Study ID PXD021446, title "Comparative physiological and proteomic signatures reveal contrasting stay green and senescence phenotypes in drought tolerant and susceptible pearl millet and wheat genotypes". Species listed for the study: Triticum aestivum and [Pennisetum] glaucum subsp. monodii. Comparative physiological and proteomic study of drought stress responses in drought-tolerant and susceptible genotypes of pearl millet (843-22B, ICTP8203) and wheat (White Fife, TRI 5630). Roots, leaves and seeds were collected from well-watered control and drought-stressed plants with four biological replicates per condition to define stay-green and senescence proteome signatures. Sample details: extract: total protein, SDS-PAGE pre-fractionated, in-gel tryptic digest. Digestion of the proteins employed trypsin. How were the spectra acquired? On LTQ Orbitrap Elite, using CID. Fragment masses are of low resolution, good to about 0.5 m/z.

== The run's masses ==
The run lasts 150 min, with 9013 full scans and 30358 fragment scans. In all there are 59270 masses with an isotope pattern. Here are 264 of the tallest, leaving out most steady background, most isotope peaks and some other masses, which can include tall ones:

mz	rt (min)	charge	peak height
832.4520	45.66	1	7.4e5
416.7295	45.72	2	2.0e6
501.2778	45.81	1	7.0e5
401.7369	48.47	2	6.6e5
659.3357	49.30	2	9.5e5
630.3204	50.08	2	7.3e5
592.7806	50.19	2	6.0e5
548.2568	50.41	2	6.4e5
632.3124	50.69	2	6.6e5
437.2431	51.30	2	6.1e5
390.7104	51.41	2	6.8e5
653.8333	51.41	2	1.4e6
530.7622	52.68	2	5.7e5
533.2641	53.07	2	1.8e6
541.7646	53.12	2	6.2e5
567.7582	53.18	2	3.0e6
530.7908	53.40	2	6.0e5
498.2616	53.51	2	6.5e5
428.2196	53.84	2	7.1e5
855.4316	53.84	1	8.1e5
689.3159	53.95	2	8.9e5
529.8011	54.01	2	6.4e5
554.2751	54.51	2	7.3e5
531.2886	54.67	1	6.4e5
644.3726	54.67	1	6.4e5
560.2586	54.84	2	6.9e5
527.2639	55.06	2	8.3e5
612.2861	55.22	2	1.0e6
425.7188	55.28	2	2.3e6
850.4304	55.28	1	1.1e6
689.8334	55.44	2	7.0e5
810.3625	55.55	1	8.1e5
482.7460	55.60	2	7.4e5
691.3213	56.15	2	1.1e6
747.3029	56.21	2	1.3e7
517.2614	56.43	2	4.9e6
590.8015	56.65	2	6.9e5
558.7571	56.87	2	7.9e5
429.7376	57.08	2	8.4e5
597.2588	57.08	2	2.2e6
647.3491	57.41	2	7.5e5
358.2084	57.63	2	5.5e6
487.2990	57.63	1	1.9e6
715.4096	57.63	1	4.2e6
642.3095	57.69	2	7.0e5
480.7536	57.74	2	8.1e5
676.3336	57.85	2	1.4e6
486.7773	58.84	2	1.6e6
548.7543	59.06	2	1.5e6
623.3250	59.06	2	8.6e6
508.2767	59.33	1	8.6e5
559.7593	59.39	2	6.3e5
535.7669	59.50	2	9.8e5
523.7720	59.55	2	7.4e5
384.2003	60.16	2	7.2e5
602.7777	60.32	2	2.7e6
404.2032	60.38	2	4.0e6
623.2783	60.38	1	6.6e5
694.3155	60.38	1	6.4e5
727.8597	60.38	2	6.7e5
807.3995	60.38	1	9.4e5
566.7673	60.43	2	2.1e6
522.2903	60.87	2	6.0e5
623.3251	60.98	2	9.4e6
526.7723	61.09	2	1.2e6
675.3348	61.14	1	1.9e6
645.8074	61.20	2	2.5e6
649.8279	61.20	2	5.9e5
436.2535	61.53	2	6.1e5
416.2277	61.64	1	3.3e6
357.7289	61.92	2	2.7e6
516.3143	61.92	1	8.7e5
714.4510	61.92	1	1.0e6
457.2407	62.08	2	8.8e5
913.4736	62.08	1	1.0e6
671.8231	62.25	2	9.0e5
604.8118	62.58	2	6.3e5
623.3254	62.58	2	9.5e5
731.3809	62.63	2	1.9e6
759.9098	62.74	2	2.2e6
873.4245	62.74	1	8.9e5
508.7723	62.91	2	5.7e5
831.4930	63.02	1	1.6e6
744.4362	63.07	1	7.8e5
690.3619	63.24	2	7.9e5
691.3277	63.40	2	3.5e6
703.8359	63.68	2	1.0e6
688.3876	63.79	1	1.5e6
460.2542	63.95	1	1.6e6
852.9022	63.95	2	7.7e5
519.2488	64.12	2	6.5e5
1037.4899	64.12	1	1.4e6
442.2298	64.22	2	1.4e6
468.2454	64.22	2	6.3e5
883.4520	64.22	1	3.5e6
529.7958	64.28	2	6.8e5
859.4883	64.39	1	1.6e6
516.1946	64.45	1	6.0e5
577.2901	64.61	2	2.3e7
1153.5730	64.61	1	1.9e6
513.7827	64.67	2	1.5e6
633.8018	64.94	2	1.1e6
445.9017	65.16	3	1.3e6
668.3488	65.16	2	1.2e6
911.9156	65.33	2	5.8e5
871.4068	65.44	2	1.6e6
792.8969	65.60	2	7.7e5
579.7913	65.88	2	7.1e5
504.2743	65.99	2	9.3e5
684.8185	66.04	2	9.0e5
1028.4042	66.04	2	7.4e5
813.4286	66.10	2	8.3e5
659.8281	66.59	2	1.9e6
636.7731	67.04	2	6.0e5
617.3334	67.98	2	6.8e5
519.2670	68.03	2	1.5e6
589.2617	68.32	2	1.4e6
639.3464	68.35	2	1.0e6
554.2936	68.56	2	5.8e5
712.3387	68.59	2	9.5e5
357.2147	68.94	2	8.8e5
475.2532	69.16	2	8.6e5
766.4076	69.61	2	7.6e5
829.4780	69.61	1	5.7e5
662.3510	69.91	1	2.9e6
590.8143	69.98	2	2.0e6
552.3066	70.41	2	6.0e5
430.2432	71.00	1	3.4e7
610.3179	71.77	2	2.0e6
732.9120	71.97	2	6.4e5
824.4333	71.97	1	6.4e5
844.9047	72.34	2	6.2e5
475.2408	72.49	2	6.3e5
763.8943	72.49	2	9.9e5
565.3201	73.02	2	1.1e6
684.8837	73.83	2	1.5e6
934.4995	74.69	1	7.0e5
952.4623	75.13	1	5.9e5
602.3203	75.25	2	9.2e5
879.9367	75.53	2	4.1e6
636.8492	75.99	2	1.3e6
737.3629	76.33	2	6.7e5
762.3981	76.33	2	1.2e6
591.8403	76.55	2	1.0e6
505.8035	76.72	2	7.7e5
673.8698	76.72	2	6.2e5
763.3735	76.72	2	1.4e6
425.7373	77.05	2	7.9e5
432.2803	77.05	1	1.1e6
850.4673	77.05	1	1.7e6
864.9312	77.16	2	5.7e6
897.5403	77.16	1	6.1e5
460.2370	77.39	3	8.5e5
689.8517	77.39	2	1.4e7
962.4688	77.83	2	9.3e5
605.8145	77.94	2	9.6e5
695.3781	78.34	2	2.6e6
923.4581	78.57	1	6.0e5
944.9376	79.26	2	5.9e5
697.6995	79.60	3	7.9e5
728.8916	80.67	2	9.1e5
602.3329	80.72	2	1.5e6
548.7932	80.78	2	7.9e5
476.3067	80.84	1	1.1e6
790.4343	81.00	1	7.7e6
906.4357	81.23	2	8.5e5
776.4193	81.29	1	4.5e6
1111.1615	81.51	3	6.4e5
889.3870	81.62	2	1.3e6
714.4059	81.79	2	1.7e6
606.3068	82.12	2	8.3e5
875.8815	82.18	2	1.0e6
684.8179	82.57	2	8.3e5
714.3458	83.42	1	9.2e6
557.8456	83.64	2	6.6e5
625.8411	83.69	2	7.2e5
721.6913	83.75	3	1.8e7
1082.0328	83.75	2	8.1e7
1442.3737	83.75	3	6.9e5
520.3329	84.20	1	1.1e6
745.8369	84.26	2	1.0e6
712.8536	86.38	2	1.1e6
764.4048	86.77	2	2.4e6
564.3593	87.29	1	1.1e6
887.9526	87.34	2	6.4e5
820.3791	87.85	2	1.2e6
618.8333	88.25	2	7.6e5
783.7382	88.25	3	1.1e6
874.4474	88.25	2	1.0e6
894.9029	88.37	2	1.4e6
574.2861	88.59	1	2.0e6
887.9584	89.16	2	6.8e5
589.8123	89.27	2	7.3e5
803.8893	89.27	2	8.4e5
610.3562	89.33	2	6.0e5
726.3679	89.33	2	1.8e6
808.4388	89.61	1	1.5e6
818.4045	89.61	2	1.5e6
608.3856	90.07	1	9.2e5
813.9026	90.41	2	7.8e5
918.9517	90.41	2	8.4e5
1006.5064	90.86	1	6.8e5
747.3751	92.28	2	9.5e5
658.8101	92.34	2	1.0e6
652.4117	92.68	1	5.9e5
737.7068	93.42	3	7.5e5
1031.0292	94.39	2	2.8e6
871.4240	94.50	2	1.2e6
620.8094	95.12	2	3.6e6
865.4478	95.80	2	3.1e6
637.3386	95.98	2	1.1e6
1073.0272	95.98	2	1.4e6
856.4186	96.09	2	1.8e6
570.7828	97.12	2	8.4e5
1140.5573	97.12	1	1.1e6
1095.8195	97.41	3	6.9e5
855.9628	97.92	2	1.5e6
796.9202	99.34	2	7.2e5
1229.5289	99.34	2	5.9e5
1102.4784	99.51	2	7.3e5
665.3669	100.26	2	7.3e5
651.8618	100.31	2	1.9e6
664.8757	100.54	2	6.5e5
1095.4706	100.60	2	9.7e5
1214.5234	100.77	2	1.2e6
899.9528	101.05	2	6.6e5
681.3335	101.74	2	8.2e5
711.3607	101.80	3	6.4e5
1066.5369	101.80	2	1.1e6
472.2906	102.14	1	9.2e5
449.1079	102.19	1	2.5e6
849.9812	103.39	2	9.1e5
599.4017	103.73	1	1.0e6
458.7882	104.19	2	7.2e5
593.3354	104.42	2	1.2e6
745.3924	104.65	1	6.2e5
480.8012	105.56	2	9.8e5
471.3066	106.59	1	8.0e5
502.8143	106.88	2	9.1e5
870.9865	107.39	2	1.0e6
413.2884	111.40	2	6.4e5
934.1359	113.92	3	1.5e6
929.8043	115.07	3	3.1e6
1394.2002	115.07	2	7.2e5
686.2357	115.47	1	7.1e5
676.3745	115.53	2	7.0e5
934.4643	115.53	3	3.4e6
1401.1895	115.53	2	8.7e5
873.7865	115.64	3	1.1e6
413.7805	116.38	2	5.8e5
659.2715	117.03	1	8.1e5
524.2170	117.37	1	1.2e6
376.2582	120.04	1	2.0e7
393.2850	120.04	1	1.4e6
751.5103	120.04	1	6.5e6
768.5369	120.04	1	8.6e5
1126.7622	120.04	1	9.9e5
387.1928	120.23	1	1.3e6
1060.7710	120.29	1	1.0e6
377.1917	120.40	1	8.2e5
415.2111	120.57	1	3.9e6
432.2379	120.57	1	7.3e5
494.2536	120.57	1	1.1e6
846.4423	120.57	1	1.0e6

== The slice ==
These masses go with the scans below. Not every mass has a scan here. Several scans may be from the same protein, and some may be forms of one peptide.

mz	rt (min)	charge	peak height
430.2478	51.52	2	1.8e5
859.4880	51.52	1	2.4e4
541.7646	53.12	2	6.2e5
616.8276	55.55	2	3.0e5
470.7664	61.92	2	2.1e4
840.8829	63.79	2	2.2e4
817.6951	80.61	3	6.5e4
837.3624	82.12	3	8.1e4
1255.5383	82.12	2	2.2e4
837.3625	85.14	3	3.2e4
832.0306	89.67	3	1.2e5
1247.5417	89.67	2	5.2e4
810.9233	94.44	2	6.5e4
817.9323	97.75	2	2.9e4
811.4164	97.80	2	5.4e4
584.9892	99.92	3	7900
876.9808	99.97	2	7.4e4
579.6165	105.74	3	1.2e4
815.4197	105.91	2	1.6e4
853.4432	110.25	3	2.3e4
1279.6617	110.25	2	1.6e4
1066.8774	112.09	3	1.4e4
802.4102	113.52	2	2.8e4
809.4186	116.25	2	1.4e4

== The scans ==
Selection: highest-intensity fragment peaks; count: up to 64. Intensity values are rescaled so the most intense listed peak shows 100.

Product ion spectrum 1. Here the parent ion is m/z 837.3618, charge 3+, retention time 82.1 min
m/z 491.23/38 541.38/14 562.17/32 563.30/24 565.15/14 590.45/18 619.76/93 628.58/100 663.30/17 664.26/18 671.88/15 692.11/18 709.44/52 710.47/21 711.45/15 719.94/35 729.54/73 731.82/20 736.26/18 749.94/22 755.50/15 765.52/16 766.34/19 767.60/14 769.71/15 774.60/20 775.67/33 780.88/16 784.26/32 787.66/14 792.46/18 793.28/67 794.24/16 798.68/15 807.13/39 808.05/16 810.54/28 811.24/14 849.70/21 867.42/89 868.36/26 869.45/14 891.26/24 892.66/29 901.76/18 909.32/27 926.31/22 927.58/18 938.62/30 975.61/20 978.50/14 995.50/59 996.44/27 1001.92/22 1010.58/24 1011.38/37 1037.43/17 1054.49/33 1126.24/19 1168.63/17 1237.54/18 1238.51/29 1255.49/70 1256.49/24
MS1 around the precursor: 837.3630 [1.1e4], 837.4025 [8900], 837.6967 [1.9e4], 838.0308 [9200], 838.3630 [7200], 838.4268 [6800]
Ions assigned:
| m/z | ion |
|---|---|
| 491.23 | y_5 |
| 541.38 | b_4 |
| 562.17 | y_6 |
| 628.58 | y_13(2+) or b_11(2+) |
| 671.88 | y_14(2+) |
| 709.44 | y_7 |
| 710.47 | y_7 13C |
| 793.28 | y_17(2+) |
| 810.54 | y_8 |
| 867.42 | y_9 |
| 868.36 | y_9 13C |
| 901.76 | b_17(2+) |
| 909.32 | b_7-NH3 |
| 926.31 | b_7 |
| 938.62 | y_10 |
| 978.50 | y_11-NH3 |
| 995.50 | y_11 |
| 996.44 | y_11 13C |
| 1010.58 | b_19(2+) |
| 1037.43 | b_8-NH3 |
| 1054.49 | b_8 |
| 1168.63 | b_23(2+) or b_10 |
| 1237.54 | b_11-H2O or y_13-H2O |
| 1238.51 | b_11-NH3 or y_13-NH3 |
| 1255.49 | b_11 or y_13 |
Best match: MFDM[+15.9949]DK[+43.0058]VQGGSPYGAGTFAGDGSR
Certainty: 50%
Alternative assignments: M[+15.9949]FDMDK[+43.0058]VQGGSPYGAGTFAGDGSR, 35%
The fragments leave the site open.

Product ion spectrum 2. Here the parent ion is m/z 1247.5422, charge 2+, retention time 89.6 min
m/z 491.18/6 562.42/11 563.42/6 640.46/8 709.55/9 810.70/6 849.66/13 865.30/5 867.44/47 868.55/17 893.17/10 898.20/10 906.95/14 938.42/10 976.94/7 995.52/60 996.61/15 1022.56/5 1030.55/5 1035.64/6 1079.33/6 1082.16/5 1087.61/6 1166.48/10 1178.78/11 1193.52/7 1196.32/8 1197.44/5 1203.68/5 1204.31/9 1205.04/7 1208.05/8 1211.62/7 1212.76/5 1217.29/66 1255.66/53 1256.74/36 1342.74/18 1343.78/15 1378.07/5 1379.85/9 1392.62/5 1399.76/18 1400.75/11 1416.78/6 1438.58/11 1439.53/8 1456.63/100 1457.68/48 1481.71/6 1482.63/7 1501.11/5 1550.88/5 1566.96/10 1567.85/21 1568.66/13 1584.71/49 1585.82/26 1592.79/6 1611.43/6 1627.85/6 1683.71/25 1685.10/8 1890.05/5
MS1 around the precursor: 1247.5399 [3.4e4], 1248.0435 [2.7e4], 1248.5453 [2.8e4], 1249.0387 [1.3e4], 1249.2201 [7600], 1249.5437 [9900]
Ions assigned:
| m/z | ion |
|---|---|
| 491.18 | y_5 |
| 562.42 | y_6 |
| 640.46 | b_5 |
| 709.55 | y_7 |
| 867.44 | y_9 |
| 868.55 | y_9 13C |
| 938.42 | y_10 |
| 995.52 | y_11 |
| 996.61 | y_11 13C |
| 1211.62 | a_11 |
| 1255.66 | y_13 |
| 1256.74 | y_13 13C |
| 1342.74 | y_14 |
| 1343.78 | y_14 13C |
| 1399.76 | y_15 |
| 1400.75 | y_15 13C |
| 1438.58 | y_16-H2O |
| 1439.53 | y_16-H2O 13C |
| 1456.63 | y_16 |
| 1457.68 | y_16 13C |
| 1481.71 | b_13-H2O |
| 1482.63 | b_13-NH3 |
| 1567.85 | y_17-NH3 |
| 1568.66 | y_17-NH3 13C |
| 1584.71 | y_17 |
| 1585.82 | y_17 13C |
| 1627.85 | b_15 |
| 1683.71 | y_18 |
Best match: MFDMDK[+43.0058]VQGGSPYGAGTFAGDGSR
Certainty: 75%
Alternative assignments: [+43.0058]-MFDMDKVQGGSPYGAGTFAGDGSR, 15%
The fragments leave the site open.

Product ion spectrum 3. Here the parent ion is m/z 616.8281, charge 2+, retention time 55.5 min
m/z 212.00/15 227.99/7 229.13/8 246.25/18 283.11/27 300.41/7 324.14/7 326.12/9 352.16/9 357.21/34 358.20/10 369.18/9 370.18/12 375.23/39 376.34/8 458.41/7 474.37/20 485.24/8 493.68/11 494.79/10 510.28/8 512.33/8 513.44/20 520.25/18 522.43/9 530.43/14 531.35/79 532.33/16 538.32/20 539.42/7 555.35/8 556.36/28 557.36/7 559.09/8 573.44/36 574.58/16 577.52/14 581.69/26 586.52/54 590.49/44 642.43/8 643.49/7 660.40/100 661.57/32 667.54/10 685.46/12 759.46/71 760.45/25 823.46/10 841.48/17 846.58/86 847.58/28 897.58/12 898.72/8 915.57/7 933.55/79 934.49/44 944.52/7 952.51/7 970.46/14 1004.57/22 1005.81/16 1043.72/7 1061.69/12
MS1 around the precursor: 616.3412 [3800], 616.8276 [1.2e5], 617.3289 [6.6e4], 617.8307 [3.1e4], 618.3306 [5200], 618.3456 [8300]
Ions assigned:
| m/z | ion |
|---|---|
| 246.25 | y_2 |
| 283.11 | b_3-NH3 |
| 300.41 | b_3 |
| 369.18 | b_4-H2O |
| 370.18 | b_4-NH3 |
| 375.23 | y_3 |
| 376.34 | y_3 13C |
| 458.41 | y_9-H2O(2+) |
| 474.37 | y_4 or b_5 |
| 531.35 | y_5 |
| 532.33 | y_5 13C |
| 555.35 | b_6-H2O |
| 556.36 | b_6-NH3 |
| 557.36 | b_6-NH3 13C |
| 573.44 | b_6 |
| 574.58 | b_6 13C |
| 642.43 | y_6-H2O |
| 660.40 | y_6 |
| 661.57 | y_6 13C |
| 685.46 | b_7-NH3 |
| 759.46 | y_7 |
| 760.45 | y_7 13C |
| 841.48 | b_9-NH3 |
| 846.58 | y_8 |
| 847.58 | y_8 13C |
| 915.57 | y_9-H2O |
| 933.55 | y_9 |
| 934.49 | y_9 13C |
| 970.46 | b_10-NH3 |
| 1004.57 | y_10 |
| 1043.72 | y_11-H2O |
| 1061.69 | y_11 |
Best match: K[+43.0058]GASSVEGVEVK
Certainty: 75%
Alternative assignments: [+43.0058]-KGASSVEGVEVK, 15%
The fragments leave the site open.

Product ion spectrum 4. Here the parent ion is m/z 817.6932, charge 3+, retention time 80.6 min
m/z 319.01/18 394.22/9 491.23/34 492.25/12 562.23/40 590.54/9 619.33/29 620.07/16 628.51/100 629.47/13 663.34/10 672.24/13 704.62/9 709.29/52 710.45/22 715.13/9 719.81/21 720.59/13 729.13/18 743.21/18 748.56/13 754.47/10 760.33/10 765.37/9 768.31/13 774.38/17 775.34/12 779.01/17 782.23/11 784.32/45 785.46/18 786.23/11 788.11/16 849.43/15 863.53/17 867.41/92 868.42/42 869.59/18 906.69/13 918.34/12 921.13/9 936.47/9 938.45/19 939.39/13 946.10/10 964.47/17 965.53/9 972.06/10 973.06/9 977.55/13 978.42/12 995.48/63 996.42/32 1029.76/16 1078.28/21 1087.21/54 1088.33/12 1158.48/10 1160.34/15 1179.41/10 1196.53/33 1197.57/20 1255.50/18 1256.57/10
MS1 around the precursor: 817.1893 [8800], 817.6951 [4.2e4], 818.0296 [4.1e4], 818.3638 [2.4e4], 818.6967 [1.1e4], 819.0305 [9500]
Ions assigned:
| m/z | ion |
|---|---|
| 394.22 | b_3 |
| 491.23 | y_5 |
| 492.25 | y_5 13C |
| 562.23 | y_6 |
| 628.51 | y_13(2+) |
| 709.29 | y_7 |
| 710.45 | y_7 13C |
| 719.81 | b_13-H2O(2+) or y_16-H2O(2+) |
| 729.13 | y_16(2+) or b_13(2+) |
| 768.31 | b_6 |
| 774.38 | y_23(3+) |
| 849.43 | y_9-H2O or b_7-H2O |
| 867.41 | y_9 or b_7 |
| 906.69 | y_19(2+) |
| 936.47 | b_18-H2O(2+) |
| 938.45 | y_10 |
| 939.39 | y_10 13C |
| 972.06 | b_19-H2O(2+) |
| 995.48 | y_11 or b_8 |
| 1029.76 | y_21(2+) |
| 1087.21 | y_22(2+) |
| 1158.48 | y_12 |
| 1196.53 | b_11 |
| 1197.57 | b_11 13C |
| 1255.50 | y_13 |
| 1256.57 | y_13 13C |
Best match: MFDMDKVQGGSPYGAGTFAGDGSR
Certainty: 99%
Alternative assignments: nothing close

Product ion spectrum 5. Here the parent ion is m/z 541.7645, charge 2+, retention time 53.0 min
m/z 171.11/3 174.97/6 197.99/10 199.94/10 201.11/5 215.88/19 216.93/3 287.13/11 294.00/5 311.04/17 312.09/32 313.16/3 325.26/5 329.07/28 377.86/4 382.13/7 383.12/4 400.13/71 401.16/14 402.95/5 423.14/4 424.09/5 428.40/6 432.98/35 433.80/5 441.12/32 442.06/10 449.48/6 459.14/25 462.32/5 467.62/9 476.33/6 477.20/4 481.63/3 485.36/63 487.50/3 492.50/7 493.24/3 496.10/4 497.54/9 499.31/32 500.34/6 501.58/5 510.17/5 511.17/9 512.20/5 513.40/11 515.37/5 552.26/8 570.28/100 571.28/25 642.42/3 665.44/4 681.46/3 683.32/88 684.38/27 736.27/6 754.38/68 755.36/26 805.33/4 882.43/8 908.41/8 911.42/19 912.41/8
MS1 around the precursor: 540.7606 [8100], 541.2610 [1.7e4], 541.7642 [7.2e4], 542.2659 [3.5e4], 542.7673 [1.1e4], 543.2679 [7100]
Ions assigned:
| m/z | ion |
|---|---|
| 174.97 | y_1 |
| 311.04 | b_3-H2O |
| 312.09 | y_2 or b_3-NH3 |
| 329.07 | b_3 |
| 382.13 | b_4-H2O |
| 400.13 | b_4 |
| 401.16 | b_4 13C |
| 423.14 | y_3-H2O |
| 424.09 | y_3-NH3 |
| 441.12 | y_3 |
| 442.06 | y_3 13C |
| 485.36 | y_8(2+) |
| 552.26 | y_4-H2O |
| 570.28 | y_4 |
| 571.28 | y_4 13C |
| 642.42 | b_6 |
| 683.32 | y_5 |
| 684.38 | y_5 13C |
| 736.27 | y_6-H2O |
| 754.38 | y_6 |
| 755.36 | y_6 13C |
| 882.43 | y_7 |
| 908.41 | b_8 |
Best match: [+42.0106]-ASQAIEEHR
Certainty: 99%
Alternative assignments: nothing close

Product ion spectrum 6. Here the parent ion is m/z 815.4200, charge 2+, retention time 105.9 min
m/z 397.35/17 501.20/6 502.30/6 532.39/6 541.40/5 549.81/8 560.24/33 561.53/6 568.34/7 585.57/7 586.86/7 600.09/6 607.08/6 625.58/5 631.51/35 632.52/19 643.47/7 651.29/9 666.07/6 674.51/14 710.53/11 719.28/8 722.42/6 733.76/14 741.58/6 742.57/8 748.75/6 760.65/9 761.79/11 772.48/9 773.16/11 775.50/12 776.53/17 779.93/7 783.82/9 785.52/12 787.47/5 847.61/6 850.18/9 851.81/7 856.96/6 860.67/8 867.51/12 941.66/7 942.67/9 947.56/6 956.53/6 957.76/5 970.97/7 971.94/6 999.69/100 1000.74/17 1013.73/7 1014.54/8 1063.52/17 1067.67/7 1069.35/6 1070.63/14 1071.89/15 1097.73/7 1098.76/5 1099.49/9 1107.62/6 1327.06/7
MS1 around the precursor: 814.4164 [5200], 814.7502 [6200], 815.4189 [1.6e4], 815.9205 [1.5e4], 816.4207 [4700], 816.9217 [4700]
Ions assigned:
| m/z | ion |
|---|---|
| 397.35 | b_3 |
| 502.30 | y_4 |
| 532.39 | a_4 |
| 560.24 | b_4 |
| 631.51 | b_5 |
| 674.51 | y_6 |
| 710.53 | b_6-H2O or y_12(2+) |
| 956.53 | b_8 |
| 999.69 | y_9 |
| 1000.74 | y_9 13C |
| 1070.63 | y_10 |
Best match: [-17.0265]-QVWYAPEVTAVVER
Certainty: 99%
Alternative assignments: nothing close

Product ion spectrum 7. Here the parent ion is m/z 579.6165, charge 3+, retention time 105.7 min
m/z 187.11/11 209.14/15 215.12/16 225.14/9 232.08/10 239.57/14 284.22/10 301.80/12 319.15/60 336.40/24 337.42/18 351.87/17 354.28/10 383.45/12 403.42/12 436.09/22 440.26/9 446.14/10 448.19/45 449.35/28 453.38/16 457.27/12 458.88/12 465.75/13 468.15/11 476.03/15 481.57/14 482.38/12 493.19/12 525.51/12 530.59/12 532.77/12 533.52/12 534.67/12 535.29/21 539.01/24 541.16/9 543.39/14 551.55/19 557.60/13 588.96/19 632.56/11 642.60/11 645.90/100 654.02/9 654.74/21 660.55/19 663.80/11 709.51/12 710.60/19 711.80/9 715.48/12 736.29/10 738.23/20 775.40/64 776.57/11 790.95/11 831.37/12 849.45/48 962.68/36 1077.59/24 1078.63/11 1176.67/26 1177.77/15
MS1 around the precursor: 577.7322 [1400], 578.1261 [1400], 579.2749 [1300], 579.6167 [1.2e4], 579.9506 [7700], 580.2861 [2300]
Ions assigned:
| m/z | ion |
|---|---|
| 319.15 | y_3 |
| 448.19 | y_4 |
| 543.39 | y_5-H2O |
| 588.96 | b_11(2+) |
| 660.55 | y_6 |
| 736.29 | b_7 |
| 738.23 | y_14(2+) |
| 775.40 | y_7 |
| 776.57 | y_7 13C |
| 849.45 | b_8 |
| 962.68 | b_9 |
| 1077.59 | b_10 |
| 1078.63 | b_10 13C |
| 1176.67 | b_11 |
| 1177.77 | b_11 13C |
Best match: FDATADDLIDVIEGSR
Certainty: 99%
Alternative assignments: nothing close

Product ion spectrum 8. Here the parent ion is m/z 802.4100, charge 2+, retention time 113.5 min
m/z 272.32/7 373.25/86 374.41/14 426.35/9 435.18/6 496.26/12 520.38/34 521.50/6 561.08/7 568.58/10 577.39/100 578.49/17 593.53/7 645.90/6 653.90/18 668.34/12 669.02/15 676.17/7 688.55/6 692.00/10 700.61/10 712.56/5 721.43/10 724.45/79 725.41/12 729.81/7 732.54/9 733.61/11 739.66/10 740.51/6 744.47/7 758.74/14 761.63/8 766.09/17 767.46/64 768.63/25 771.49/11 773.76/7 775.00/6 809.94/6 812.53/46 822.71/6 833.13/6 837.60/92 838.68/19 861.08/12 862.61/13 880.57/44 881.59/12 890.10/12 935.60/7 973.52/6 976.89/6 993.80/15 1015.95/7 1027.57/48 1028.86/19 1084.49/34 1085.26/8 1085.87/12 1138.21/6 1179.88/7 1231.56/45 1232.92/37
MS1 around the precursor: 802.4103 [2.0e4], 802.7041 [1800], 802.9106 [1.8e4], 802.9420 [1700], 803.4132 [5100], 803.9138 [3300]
Ions assigned:
| m/z | ion |
|---|---|
| 373.25 | y_3 |
| 374.41 | y_3 13C |
| 496.26 | b_5 |
| 520.38 | y_4 |
| 521.50 | y_4 13C |
| 577.39 | y_5 |
| 578.49 | y_5 13C |
| 645.90 | y_12-H2O(2+) |
| 668.34 | b_7 |
| 724.45 | y_6 |
| 725.41 | y_6 13C |
| 767.46 | b_8 |
| 768.63 | b_8 13C |
| 837.60 | y_7 |
| 838.68 | y_7 13C |
| 880.57 | b_9 |
| 881.59 | b_9 13C |
| 1027.57 | b_10 |
| 1084.49 | b_11 |
| 1231.56 | b_12 |
Best match: [-17.0265]-QLAEADGVLFGFPTR
Certainty: 99%
Alternative assignments: nothing close

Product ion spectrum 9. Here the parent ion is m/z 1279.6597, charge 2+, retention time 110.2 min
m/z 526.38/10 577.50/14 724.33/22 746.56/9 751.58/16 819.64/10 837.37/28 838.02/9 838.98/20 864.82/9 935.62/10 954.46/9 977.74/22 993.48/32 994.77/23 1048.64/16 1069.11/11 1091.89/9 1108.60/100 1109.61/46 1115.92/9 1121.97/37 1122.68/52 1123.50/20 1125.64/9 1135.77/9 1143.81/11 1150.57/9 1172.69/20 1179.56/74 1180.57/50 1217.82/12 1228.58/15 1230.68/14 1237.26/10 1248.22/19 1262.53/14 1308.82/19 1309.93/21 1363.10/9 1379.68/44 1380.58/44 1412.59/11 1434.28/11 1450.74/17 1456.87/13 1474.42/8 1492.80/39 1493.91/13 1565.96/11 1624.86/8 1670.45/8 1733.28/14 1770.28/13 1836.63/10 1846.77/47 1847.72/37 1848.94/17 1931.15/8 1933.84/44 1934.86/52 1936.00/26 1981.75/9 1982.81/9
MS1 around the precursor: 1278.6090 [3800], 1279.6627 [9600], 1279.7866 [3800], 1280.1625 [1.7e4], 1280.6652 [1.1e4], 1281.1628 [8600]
Ions assigned:
| m/z | ion |
|---|---|
| 724.33 | y_6 |
| 837.37 | y_7 |
| 993.48 | y_9 |
| 1108.60 | y_10 |
| 1109.61 | y_10 13C |
| 1121.97 | y_21(2+) |
| 1179.56 | y_11 or b_11 |
| 1379.68 | y_13 |
| 1380.58 | y_13 13C |
| 1450.74 | b_14 |
| 1492.80 | y_14 |
| 1493.91 | y_14 13C |
| 1846.77 | y_17 |
| 1847.72 | y_17 13C |
| 1933.84 | y_18 |
| 1934.86 | y_18 13C |
Best match: TDVPVISPQELAEADGVLFGFPTR
Certainty: 99%
Alternative assignments: nothing close

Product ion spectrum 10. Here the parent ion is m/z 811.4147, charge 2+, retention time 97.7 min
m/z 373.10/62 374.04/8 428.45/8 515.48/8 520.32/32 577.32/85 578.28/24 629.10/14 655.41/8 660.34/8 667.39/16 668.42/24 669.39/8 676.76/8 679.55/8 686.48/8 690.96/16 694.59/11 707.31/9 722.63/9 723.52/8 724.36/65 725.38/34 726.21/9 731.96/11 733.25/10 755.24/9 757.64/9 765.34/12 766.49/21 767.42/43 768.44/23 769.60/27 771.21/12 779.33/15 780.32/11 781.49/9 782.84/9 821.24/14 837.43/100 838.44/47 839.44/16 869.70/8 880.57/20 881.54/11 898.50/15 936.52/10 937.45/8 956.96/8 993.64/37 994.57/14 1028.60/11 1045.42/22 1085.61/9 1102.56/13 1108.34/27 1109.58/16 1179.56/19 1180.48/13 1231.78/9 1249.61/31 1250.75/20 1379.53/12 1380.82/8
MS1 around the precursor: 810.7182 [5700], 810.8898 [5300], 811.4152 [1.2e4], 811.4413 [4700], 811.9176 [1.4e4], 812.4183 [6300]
Against scan 9, this peptide measures about 936.49 Da lighter. Recurring here: that scan's y_6, y_7, y_9 and y_13.
Ions assigned:
| m/z | ion |
|---|---|
| 373.10 | y_3 |
| 374.04 | y_3 13C |
| 520.32 | y_4 |
| 577.32 | y_5 |
| 578.28 | y_5 13C |
| 686.48 | b_7 |
| 707.31 | y_6-NH3 |
| 724.36 | y_6 |
| 725.38 | y_6 13C |
| 767.42 | b_8-H2O |
| 768.44 | b_8-H2O 13C |
| 837.43 | y_7 |
| 838.44 | y_7 13C |
| 898.50 | b_9 |
| 936.52 | y_8 |
| 993.64 | y_9 |
| 994.57 | y_9 13C |
| 1045.42 | b_10 |
| 1102.56 | b_11 |
| 1179.56 | y_11 |
| 1180.48 | y_11 13C |
| 1249.61 | b_12 |
| 1250.75 | b_12 13C |
| 1379.53 | y_13 |
Best match: ELAEADGVLFGFPTR
Certainty: 99%
Alternative assignments: nothing close

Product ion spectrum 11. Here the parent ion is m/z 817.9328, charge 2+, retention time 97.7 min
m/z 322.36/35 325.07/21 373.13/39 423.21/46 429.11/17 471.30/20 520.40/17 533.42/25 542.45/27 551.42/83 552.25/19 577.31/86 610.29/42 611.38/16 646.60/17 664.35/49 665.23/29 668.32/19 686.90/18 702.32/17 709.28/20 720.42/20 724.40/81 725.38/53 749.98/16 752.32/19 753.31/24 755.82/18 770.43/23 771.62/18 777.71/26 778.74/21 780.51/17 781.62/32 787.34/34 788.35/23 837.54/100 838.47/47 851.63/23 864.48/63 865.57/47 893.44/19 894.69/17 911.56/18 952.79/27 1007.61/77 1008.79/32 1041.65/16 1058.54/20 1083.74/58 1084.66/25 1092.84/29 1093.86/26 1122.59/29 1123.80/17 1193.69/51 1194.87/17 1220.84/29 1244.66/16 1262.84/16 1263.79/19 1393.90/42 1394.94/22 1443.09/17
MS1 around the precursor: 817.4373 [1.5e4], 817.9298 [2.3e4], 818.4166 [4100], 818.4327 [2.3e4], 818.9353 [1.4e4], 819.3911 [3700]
Ions assigned:
| m/z | ion |
|---|---|
| 373.13 | y_3 |
| 520.40 | y_4 |
| 577.31 | y_5 |
| 610.29 | b_6-H2O |
| 668.32 | b_7-NH3 |
| 724.40 | y_6 |
| 770.43 | a_8 |
| 780.51 | b_8-H2O |
| 837.54 | y_7 |
| 838.47 | y_7 13C |
| 893.44 | b_9-H2O |
| 911.56 | b_9 |
| 1007.61 | y_9 |
| 1008.79 | y_9 13C |
| 1041.65 | b_10-NH3 |
| 1058.54 | b_10 |
| 1122.59 | y_10 |
| 1193.69 | y_11 |
| 1194.87 | y_11 13C |
| 1244.66 | b_12-H2O |
| 1393.90 | y_13 |
| 1394.94 | y_13 13C |
Best match: QLAEADGILFGFPTR
Certainty: 99%
Alternative assignments: nothing close

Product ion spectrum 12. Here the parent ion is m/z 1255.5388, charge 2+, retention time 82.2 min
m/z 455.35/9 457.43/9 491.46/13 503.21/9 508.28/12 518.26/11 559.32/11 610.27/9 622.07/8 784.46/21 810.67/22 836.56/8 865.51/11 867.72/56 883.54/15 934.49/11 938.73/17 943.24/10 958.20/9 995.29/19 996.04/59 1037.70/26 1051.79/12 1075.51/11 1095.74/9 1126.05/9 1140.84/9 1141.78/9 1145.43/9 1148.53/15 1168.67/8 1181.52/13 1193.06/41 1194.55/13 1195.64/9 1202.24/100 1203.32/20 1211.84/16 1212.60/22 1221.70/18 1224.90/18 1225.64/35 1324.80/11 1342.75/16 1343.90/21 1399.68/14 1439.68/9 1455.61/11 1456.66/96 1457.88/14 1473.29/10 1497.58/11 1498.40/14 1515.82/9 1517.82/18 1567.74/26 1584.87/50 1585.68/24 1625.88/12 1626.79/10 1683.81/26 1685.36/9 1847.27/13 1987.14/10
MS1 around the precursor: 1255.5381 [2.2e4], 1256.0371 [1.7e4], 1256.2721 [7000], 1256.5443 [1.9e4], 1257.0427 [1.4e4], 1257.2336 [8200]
Ions assigned:
| m/z | ion |
|---|---|
| 491.46 | y_5 |
| 810.67 | y_8 |
| 867.72 | y_9 |
| 938.73 | y_10 |
| 1037.70 | b_8-NH3 |
| 1168.67 | b_10 |
| 1324.80 | y_14-H2O or a_12 |
| 1342.75 | y_14 |
| 1399.68 | y_15 |
| 1439.68 | y_16-NH3 |
| 1456.66 | y_16 |
| 1515.82 | b_13 |
| 1567.74 | y_17-NH3 |
| 1584.87 | y_17 |
| 1585.68 | y_17 13C |
| 1625.88 | b_15-H2O |
| 1683.81 | y_18 or b_16-NH3 |
Best match: M[+15.9949]FDMDK[+43.0058]VQGGSPYGAGTFAGDGSR
Certainty: 30%
Alternative assignments: MFDM[+15.9949]DK[+43.0058]VQGGSPYGAGTFAGDGSR, 10%
The fragments leave the site open.

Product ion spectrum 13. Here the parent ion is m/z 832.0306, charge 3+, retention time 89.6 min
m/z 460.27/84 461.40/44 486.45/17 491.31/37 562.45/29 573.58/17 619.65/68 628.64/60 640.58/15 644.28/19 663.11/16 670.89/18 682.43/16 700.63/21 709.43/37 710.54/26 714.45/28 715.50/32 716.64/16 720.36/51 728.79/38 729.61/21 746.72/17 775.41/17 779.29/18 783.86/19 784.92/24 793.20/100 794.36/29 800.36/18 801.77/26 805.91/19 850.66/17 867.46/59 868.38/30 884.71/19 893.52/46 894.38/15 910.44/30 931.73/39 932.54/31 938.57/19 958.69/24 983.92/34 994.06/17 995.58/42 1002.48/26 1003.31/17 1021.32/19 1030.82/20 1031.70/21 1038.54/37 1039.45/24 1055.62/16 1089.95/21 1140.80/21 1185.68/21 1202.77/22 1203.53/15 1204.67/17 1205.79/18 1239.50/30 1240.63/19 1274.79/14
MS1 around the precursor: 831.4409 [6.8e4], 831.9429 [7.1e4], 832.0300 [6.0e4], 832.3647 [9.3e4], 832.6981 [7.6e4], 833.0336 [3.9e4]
Relative to scan 4, this peptide measures about 43.01 Da heavier. Shared peaks include that scan's y_5, y_6, y_7, y_10 and y_13(2+).
Ions assigned:
| m/z | ion |
|---|---|
| 491.31 | y_5 |
| 562.45 | y_6 |
| 628.64 | y_13(2+) |
| 700.63 | y_15(2+) |
| 709.43 | y_7 |
| 728.79 | y_16(2+) |
| 793.20 | y_17(2+) |
| 867.46 | y_9 |
| 868.38 | y_9 13C |
| 893.52 | b_17(2+) |
| 910.44 | b_7 |
| 938.57 | y_10 |
| 995.58 | y_11 |
| 1002.48 | b_19(2+) |
| 1038.54 | b_8 |
| 1039.45 | b_8 13C |
Best match: MFDMDK[+43.0058]VQGGSPYGAGTFAGDGSR
Certainty: 90%
Alternative assignments: nothing close

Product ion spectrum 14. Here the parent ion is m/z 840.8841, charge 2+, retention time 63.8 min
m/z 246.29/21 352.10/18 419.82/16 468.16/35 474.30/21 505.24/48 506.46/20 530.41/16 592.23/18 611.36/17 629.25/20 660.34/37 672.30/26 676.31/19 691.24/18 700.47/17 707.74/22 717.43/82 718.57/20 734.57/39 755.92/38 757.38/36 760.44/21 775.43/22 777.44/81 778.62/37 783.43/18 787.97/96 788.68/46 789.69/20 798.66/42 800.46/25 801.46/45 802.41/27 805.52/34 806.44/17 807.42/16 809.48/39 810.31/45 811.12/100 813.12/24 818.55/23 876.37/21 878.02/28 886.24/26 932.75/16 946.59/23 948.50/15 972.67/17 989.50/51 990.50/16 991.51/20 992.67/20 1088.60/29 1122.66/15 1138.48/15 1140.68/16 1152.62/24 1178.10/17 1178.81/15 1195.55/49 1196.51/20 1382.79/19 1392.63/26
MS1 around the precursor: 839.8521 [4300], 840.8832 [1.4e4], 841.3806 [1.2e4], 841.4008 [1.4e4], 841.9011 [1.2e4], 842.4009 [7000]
Ions assigned:
| m/z | ion |
|---|---|
| 246.29 | y_2 |
| 468.16 | b_7-H2O |
| 505.24 | y_5 |
| 672.30 | b_9-H2O |
| 676.31 | y_6 |
| 760.44 | y_7-NH3 |
| 777.44 | y_7 |
| 778.62 | y_7 13C |
| 805.52 | b_10 |
| 806.44 | b_10 13C |
| 876.37 | y_8 |
| 991.51 | y_9 |
| 1138.48 | y_10 |
| 1195.55 | y_11 |
| 1196.51 | y_11 13C |
Best match: GGGGAGEGFDVTK[+43.0058]SGDAR
Certainty: 90%
Alternative assignments: nothing close

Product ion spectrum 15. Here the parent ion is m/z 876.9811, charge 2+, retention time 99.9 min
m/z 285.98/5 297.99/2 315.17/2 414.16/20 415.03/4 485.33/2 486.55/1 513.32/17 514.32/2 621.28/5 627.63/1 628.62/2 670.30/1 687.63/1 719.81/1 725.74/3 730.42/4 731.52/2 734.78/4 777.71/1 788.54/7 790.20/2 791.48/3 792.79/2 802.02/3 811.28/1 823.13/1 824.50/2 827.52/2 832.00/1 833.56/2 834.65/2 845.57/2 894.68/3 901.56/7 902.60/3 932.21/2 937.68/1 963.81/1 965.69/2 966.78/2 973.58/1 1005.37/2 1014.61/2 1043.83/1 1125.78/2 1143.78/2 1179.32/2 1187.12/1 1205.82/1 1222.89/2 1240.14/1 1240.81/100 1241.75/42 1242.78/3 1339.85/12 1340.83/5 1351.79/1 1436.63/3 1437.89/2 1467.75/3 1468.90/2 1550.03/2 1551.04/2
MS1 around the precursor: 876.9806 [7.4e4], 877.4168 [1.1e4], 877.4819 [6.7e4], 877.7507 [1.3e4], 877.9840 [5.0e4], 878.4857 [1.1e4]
Ions assigned:
| m/z | ion |
|---|---|
| 414.16 | b_3 |
| 415.03 | b_3 13C |
| 485.33 | a_4 |
| 513.32 | b_4 |
| 514.32 | b_4 13C |
| 734.78 | y_13(2+) |
| 788.54 | y_7 |
| 901.56 | y_8 |
| 902.60 | y_8 13C |
| 1014.61 | y_9 |
| 1240.81 | y_11 |
| 1241.75 | y_11 13C |
| 1339.85 | y_12 |
| 1340.83 | y_12 13C |
| 1436.63 | b_12 |
| 1467.75 | y_13 |
| 1468.90 | y_13 13C |
| 1550.03 | b_13 |
| 1551.04 | b_13 13C |
Best match: VWQVPEILNEEVLGK
Certainty: 99%
Alternative assignments: nothing close

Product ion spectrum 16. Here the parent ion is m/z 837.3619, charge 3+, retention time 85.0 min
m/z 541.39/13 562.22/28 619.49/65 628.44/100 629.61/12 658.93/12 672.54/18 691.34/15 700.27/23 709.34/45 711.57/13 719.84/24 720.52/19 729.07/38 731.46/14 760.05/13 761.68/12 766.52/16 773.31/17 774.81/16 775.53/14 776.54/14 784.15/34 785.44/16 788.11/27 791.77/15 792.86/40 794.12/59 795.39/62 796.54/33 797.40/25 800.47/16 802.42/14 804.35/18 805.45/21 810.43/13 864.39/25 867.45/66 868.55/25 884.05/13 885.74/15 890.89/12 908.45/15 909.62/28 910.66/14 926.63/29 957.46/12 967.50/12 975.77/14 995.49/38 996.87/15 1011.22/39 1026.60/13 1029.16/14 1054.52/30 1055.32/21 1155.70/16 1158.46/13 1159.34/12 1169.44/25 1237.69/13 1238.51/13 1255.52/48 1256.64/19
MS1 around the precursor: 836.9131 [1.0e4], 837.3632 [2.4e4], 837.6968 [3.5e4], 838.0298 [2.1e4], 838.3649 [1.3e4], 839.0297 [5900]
Ions assigned: nothing assigned
Best match: none found

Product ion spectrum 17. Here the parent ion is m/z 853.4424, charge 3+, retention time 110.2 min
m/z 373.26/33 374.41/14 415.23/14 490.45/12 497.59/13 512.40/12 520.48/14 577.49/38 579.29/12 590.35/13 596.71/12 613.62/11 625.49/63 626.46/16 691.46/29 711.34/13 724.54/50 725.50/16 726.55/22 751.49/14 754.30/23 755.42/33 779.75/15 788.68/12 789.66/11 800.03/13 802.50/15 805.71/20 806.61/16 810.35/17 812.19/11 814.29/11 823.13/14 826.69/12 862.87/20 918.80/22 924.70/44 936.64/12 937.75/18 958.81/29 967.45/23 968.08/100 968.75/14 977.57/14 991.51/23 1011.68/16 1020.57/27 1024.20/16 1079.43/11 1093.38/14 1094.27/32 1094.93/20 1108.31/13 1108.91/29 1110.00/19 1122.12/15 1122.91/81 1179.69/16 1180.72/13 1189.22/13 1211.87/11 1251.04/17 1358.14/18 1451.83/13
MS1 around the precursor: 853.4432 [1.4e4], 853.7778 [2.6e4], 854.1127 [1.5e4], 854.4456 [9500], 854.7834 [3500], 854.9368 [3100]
The same neutral mass as scan 9, in a different charge state and at about the same time. Recurring here: that scan's y_6, y_10 and y_21(2+).
Ions assigned:
| m/z | ion |
|---|---|
| 373.26 | y_3 |
| 497.59 | y_9(2+) |
| 512.40 | b_5 |
| 520.48 | y_4 |
| 577.49 | y_5 |
| 625.49 | b_6 |
| 626.46 | b_6 13C |
| 724.54 | y_6 |
| 725.50 | y_6 13C |
| 936.64 | y_8 |
| 937.75 | b_9 |
| 1024.20 | y_19(2+) |
| 1108.91 | y_10 |
| 1110.00 | y_10 13C |
| 1122.12 | y_21(2+) |
| 1179.69 | y_11 or b_11 |
Best match: TDVPVISPQELAEADGVLFGFPTR
Certainty: 98%
Alternative assignments: nothing close

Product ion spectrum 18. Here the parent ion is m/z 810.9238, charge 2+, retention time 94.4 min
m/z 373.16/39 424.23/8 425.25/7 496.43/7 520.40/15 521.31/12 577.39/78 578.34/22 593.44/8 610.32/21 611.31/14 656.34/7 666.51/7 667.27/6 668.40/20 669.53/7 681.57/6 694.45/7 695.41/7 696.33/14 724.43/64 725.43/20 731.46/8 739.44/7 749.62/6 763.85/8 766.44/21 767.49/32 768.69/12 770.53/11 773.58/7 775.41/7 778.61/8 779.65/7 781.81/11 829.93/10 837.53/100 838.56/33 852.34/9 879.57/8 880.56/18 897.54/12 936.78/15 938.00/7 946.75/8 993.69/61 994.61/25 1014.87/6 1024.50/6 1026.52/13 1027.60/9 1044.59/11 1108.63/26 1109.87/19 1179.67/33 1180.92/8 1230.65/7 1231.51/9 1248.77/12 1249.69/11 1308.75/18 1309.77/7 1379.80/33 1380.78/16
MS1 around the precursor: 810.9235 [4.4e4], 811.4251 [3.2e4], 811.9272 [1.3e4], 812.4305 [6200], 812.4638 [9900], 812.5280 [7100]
Against scan 8, this peptide measures about 17.03 Da heavier. The peaks in common include scan 8's y_3, y_4, y_5, y_6 and y_7. Moved by the same mass: that scan's b_9 to 897.54, b_10 to 1044.59, b_12 to 1248.77.
Ions assigned:
| m/z | ion |
|---|---|
| 373.16 | y_3 |
| 424.23 | b_4-H2O |
| 496.43 | b_5-NH3 |
| 520.40 | y_4 |
| 577.39 | y_5 |
| 578.34 | y_5 13C |
| 610.32 | b_6-H2O |
| 668.40 | b_7-NH3 |
| 669.53 | b_7-NH3 13C |
| 681.57 | y_13-H2O(2+) |
| 724.43 | y_6 |
| 725.43 | y_6 13C |
| 766.44 | b_8-H2O |
| 837.53 | y_7 |
| 838.56 | y_7 13C |
| 879.57 | b_9-H2O |
| 880.56 | b_9-NH3 |
| 897.54 | b_9 |
| 993.69 | y_9 |
| 994.61 | y_9 13C |
| 1026.52 | b_10-H2O |
| 1044.59 | b_10 |
| 1108.63 | y_10 |
| 1179.67 | y_11 |
| 1230.65 | b_12-H2O |
| 1248.77 | b_12 |
| 1249.69 | b_12 13C |
| 1308.75 | y_12 |
| 1309.77 | y_12 13C |
| 1379.80 | y_13 |
| 1380.78 | y_13 13C |
Best match: QLAEADGVLFGFPTR
Certainty: 99%
Alternative assignments: nothing close

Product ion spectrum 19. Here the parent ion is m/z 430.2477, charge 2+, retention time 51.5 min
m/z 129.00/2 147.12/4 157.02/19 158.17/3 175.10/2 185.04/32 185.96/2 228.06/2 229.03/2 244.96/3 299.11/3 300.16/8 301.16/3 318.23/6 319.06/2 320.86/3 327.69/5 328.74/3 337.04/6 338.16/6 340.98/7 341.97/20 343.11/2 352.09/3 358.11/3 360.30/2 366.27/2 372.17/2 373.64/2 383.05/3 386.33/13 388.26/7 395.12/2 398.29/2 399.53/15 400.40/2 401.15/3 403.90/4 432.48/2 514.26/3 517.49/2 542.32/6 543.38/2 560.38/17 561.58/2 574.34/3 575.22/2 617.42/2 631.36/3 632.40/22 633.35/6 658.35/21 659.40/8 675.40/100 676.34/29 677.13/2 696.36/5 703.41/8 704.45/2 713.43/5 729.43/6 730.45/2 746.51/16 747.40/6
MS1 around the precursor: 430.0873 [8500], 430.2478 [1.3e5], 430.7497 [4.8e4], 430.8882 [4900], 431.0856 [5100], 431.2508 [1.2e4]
Ions assigned:
| m/z | ion |
|---|---|
| 147.12 | y_1 |
| 157.02 | a_2 |
| 185.04 | b_2 |
| 300.16 | b_3 |
| 318.23 | y_2 |
| 560.38 | y_4 |
| 561.58 | y_4 13C |
| 658.35 | y_5-NH3 |
| 659.40 | y_5-NH3 13C |
| 675.40 | y_5 |
| 676.34 | y_5 13C |
| 696.36 | b_6-NH3 |
| 713.43 | b_6 |
| 729.43 | y_6-NH3 |
| 730.45 | y_6-NH3 13C |
| 746.51 | y_6 |
| 747.40 | y_6 13C |
Best match: LADEIK[+43.0058]K
Certainty: 90%
Alternative assignments: nothing close

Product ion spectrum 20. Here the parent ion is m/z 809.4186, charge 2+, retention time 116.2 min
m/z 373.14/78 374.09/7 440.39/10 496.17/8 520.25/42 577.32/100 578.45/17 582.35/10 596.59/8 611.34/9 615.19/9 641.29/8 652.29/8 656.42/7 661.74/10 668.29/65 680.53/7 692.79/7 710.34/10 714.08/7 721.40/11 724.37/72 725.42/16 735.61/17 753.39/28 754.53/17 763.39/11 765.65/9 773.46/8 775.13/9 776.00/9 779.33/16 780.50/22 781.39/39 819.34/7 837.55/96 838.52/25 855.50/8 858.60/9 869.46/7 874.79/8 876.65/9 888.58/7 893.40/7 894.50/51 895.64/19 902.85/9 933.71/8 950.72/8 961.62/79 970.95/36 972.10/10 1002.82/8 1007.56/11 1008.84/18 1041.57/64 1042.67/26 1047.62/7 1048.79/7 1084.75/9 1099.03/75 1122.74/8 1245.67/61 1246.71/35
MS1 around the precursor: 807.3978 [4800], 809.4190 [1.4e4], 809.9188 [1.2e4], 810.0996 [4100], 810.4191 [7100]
Against scan 11, the neutral mass is about 17.03 Da lighter. The peaks in common include scan 11's y_3, y_4, y_5, y_6, y_7, y_9 and y_10. Moved by the same mass: scan 11's b_9 to 894.50, b_10 to 1041.57.
Ions assigned:
| m/z | ion |
|---|---|
| 373.14 | y_3 |
| 374.09 | y_3 13C |
| 496.17 | b_5 |
| 520.25 | y_4 |
| 577.32 | y_5 |
| 578.45 | y_5 13C |
| 611.34 | b_6 |
| 668.29 | b_7 |
| 724.37 | y_6 |
| 725.42 | y_6 13C |
| 753.39 | a_8 |
| 763.39 | b_8-H2O |
| 781.39 | b_8 |
| 819.34 | y_7-H2O |
| 837.55 | y_7 |
| 838.52 | y_7 13C |
| 894.50 | b_9 |
| 895.64 | b_9 13C |
| 1007.56 | y_9 |
| 1041.57 | b_10 |
| 1042.67 | b_10 13C |
| 1122.74 | y_10 |
| 1245.67 | b_12 |
| 1246.71 | b_12 13C |
Best match: [-17.0265]-QLAEADGILFGFPTR
Certainty: 99%
Alternative assignments: nothing close

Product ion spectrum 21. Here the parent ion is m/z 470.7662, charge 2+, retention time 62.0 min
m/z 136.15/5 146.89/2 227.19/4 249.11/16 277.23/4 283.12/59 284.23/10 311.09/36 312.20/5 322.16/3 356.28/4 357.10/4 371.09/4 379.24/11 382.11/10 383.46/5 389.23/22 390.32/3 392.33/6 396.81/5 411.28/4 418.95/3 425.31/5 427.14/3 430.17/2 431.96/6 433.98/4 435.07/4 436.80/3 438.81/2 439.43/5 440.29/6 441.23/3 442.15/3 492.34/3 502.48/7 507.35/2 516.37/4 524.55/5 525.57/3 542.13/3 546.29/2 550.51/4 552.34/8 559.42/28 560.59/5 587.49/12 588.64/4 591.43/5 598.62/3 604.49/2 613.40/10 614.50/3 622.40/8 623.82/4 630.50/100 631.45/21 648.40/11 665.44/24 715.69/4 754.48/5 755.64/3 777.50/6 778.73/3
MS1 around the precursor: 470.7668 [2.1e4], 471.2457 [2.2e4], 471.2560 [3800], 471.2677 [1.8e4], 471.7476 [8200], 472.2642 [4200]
Ions assigned:
| m/z | ion |
|---|---|
| 283.12 | a_2 |
| 311.09 | b_2 |
| 382.11 | b_3 |
| 389.23 | y_3 |
| 390.32 | y_3 13C |
| 502.48 | y_4 |
| 552.34 | b_5 |
| 559.42 | y_5 |
| 560.59 | y_5 13C |
| 613.40 | y_6-NH3 |
| 614.50 | y_6-NH3 13C |
| 630.50 | y_6 |
| 631.45 | y_6 13C |
Best match: YFAGIAK[+43.0058]K
Certainty: 85%
Alternative assignments: nothing close

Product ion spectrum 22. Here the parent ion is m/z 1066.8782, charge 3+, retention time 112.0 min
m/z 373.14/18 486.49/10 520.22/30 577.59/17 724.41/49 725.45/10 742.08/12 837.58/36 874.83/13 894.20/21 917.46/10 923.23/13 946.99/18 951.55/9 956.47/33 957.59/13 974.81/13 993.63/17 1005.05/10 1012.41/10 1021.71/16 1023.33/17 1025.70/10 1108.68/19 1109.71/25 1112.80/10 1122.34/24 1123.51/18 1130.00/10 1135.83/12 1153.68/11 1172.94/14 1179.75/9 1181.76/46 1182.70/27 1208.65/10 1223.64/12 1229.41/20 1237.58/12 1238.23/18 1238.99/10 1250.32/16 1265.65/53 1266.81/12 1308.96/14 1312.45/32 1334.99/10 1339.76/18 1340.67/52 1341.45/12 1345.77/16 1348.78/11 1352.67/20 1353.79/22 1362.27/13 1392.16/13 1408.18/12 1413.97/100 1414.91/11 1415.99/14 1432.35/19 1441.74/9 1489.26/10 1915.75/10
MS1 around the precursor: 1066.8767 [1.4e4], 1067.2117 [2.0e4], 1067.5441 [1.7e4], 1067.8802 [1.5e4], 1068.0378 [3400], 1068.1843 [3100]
Ions assigned:
| m/z | ion |
|---|---|
| 373.14 | y_3 |
| 520.22 | y_4 |
| 724.41 | y_6 |
| 725.45 | y_6 13C |
| 837.58 | y_7 |
| 956.47 | b_9 |
| 957.59 | b_9 13C |
| 993.63 | y_9 |
| 1108.68 | y_10 |
| 1122.34 | y_21(2+) |
| 1179.75 | y_11 |
| 1181.76 | b_23(2+) |
| 1229.41 | y_23(2+) or b_24-H2O(2+) |
| 1238.23 | b_24(2+) |
| 1265.65 | b_12 |
| 1266.81 | b_12 13C |
| 1340.67 | b_26(2+) |
| 1352.67 | b_13 |
| 1353.79 | b_13 13C |
| 1392.16 | y_26(2+) |
| 1413.97 | b_27(2+) |
Best match: [+43.0058]-M[+15.9949]GAPPKTDVPVISPQELAEADGVLFGFPTR
Certainty: 30%
Alternative assignments: M[+15.9949]GAPPK[+43.0058]TDVPVISPQELAEADGVLFGFPTR, 30%
The fragments leave the site open.

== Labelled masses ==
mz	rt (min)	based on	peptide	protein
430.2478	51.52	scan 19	LADEIK[+43.0058]K	NAD(P)H dehydrogenase (quinone) (A0A1D5SGL2)
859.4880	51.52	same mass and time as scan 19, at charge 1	LADEIK[+43.0058]K	NAD(P)H dehydrogenase (quinone) (A0A1D5SGL2)
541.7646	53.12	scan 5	[+42.0106]-ASQAIEEHR	DUF538 family protein (A0A9R1N0Y9)
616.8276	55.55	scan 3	K[+43.0058]GASSVEGVEVK (site uncertain)	NAD(P)H dehydrogenase (quinone) (A0A1D5SGL2)
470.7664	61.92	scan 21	YFAGIAK[+43.0058]K	NAD(P)H dehydrogenase (quinone) (A0A1D5SGL2)
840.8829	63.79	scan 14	GGGGAGEGFDVTK[+43.0058]SGDAR	Uncharacterized protein (W5C6E7)
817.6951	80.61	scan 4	MFDMDKVQGGSPYGAGTFAGDGSR	NAD(P)H dehydrogenase (quinone) (A0A1D5SGL2)
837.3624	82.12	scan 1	MFDM[+15.9949]DK[+43.0058]VQGGSPYGAGTFAGDGSR (site uncertain)	NAD(P)H dehydrogenase (quinone) (A0A1D5SGL2)
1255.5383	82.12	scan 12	M[+15.9949]FDMDK[+43.0058]VQGGSPYGAGTFAGDGSR (only a guess)	NAD(P)H dehydrogenase (quinone) (A0A1D5SGL2), if the peptide is right
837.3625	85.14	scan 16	no label	-
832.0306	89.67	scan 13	MFDMDK[+43.0058]VQGGSPYGAGTFAGDGSR	NAD(P)H dehydrogenase (quinone) (A0A1D5SGL2)
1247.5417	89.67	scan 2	MFDMDK[+43.0058]VQGGSPYGAGTFAGDGSR (site uncertain)	NAD(P)H dehydrogenase (quinone) (A0A1D5SGL2)
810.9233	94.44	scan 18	QLAEADGVLFGFPTR	a variant or close relative of NAD(P)H dehydrogenase (quinone) (A0A1D5SGL2)
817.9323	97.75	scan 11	QLAEADGILFGFPTR	a variant or close relative of NAD(P)H dehydrogenase (quinone) (A0A1D5SGL2)
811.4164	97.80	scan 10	ELAEADGVLFGFPTR	NAD(P)H dehydrogenase (quinone) (A0A1D5SGL2)
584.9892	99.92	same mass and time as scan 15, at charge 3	VWQVPEILNEEVLGK	NAD(P)H dehydrogenase (quinone) (A0A1D5SGL2)
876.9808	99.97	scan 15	VWQVPEILNEEVLGK	NAD(P)H dehydrogenase (quinone) (A0A1D5SGL2)
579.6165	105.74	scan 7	FDATADDLIDVIEGSR	Uncharacterized protein (W5C6E7)
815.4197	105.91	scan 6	[-17.0265]-QVWYAPEVTAVVER	DUF538 family protein (A0A9R1N0Y9)
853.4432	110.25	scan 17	TDVPVISPQELAEADGVLFGFPTR	NAD(P)H dehydrogenase (quinone) (A0A1D5SGL2)
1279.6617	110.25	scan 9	TDVPVISPQELAEADGVLFGFPTR	NAD(P)H dehydrogenase (quinone) (A0A1D5SGL2)
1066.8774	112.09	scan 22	[+43.0058]-M[+15.9949]GAPPKTDVPVISPQELAEADGVLFGFPTR (only a guess)	NAD(P)H dehydrogenase (quinone) (A0A1D5SGL2), if the peptide is right
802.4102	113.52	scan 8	[-17.0265]-QLAEADGVLFGFPTR	a variant or close relative of NAD(P)H dehydrogenase (quinone) (A0A1D5SGL2)
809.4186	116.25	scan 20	[-17.0265]-QLAEADGILFGFPTR	a variant or close relative of NAD(P)H dehydrogenase (quinone) (A0A1D5SGL2)

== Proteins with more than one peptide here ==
- Scans 1, 2, 3, 4, 8, 9, 10, 11, 13, 15, 17, 18, 19, 20 and 21: 9 peptides of NAD(P)H dehydrogenase (quinone) (LOC123182518, A0A1D5SGL2, Triticum aestivum) or of its close relatives. Scans 12 and 22 may belong here too.
- Scans 5 and 6: 2 peptides of DUF538 family protein (CFC21_098527, A0A9R1N0Y9, Triticum aestivum). These scans cover residues 2-10 and 75-88 of its 157 residues.
- Scans 7 and 14: 2 peptides of Uncharacterized protein (LOC123187863, W5C6E7, Triticum aestivum). These scans cover residues 49-66 and 223-238 of its 368 residues.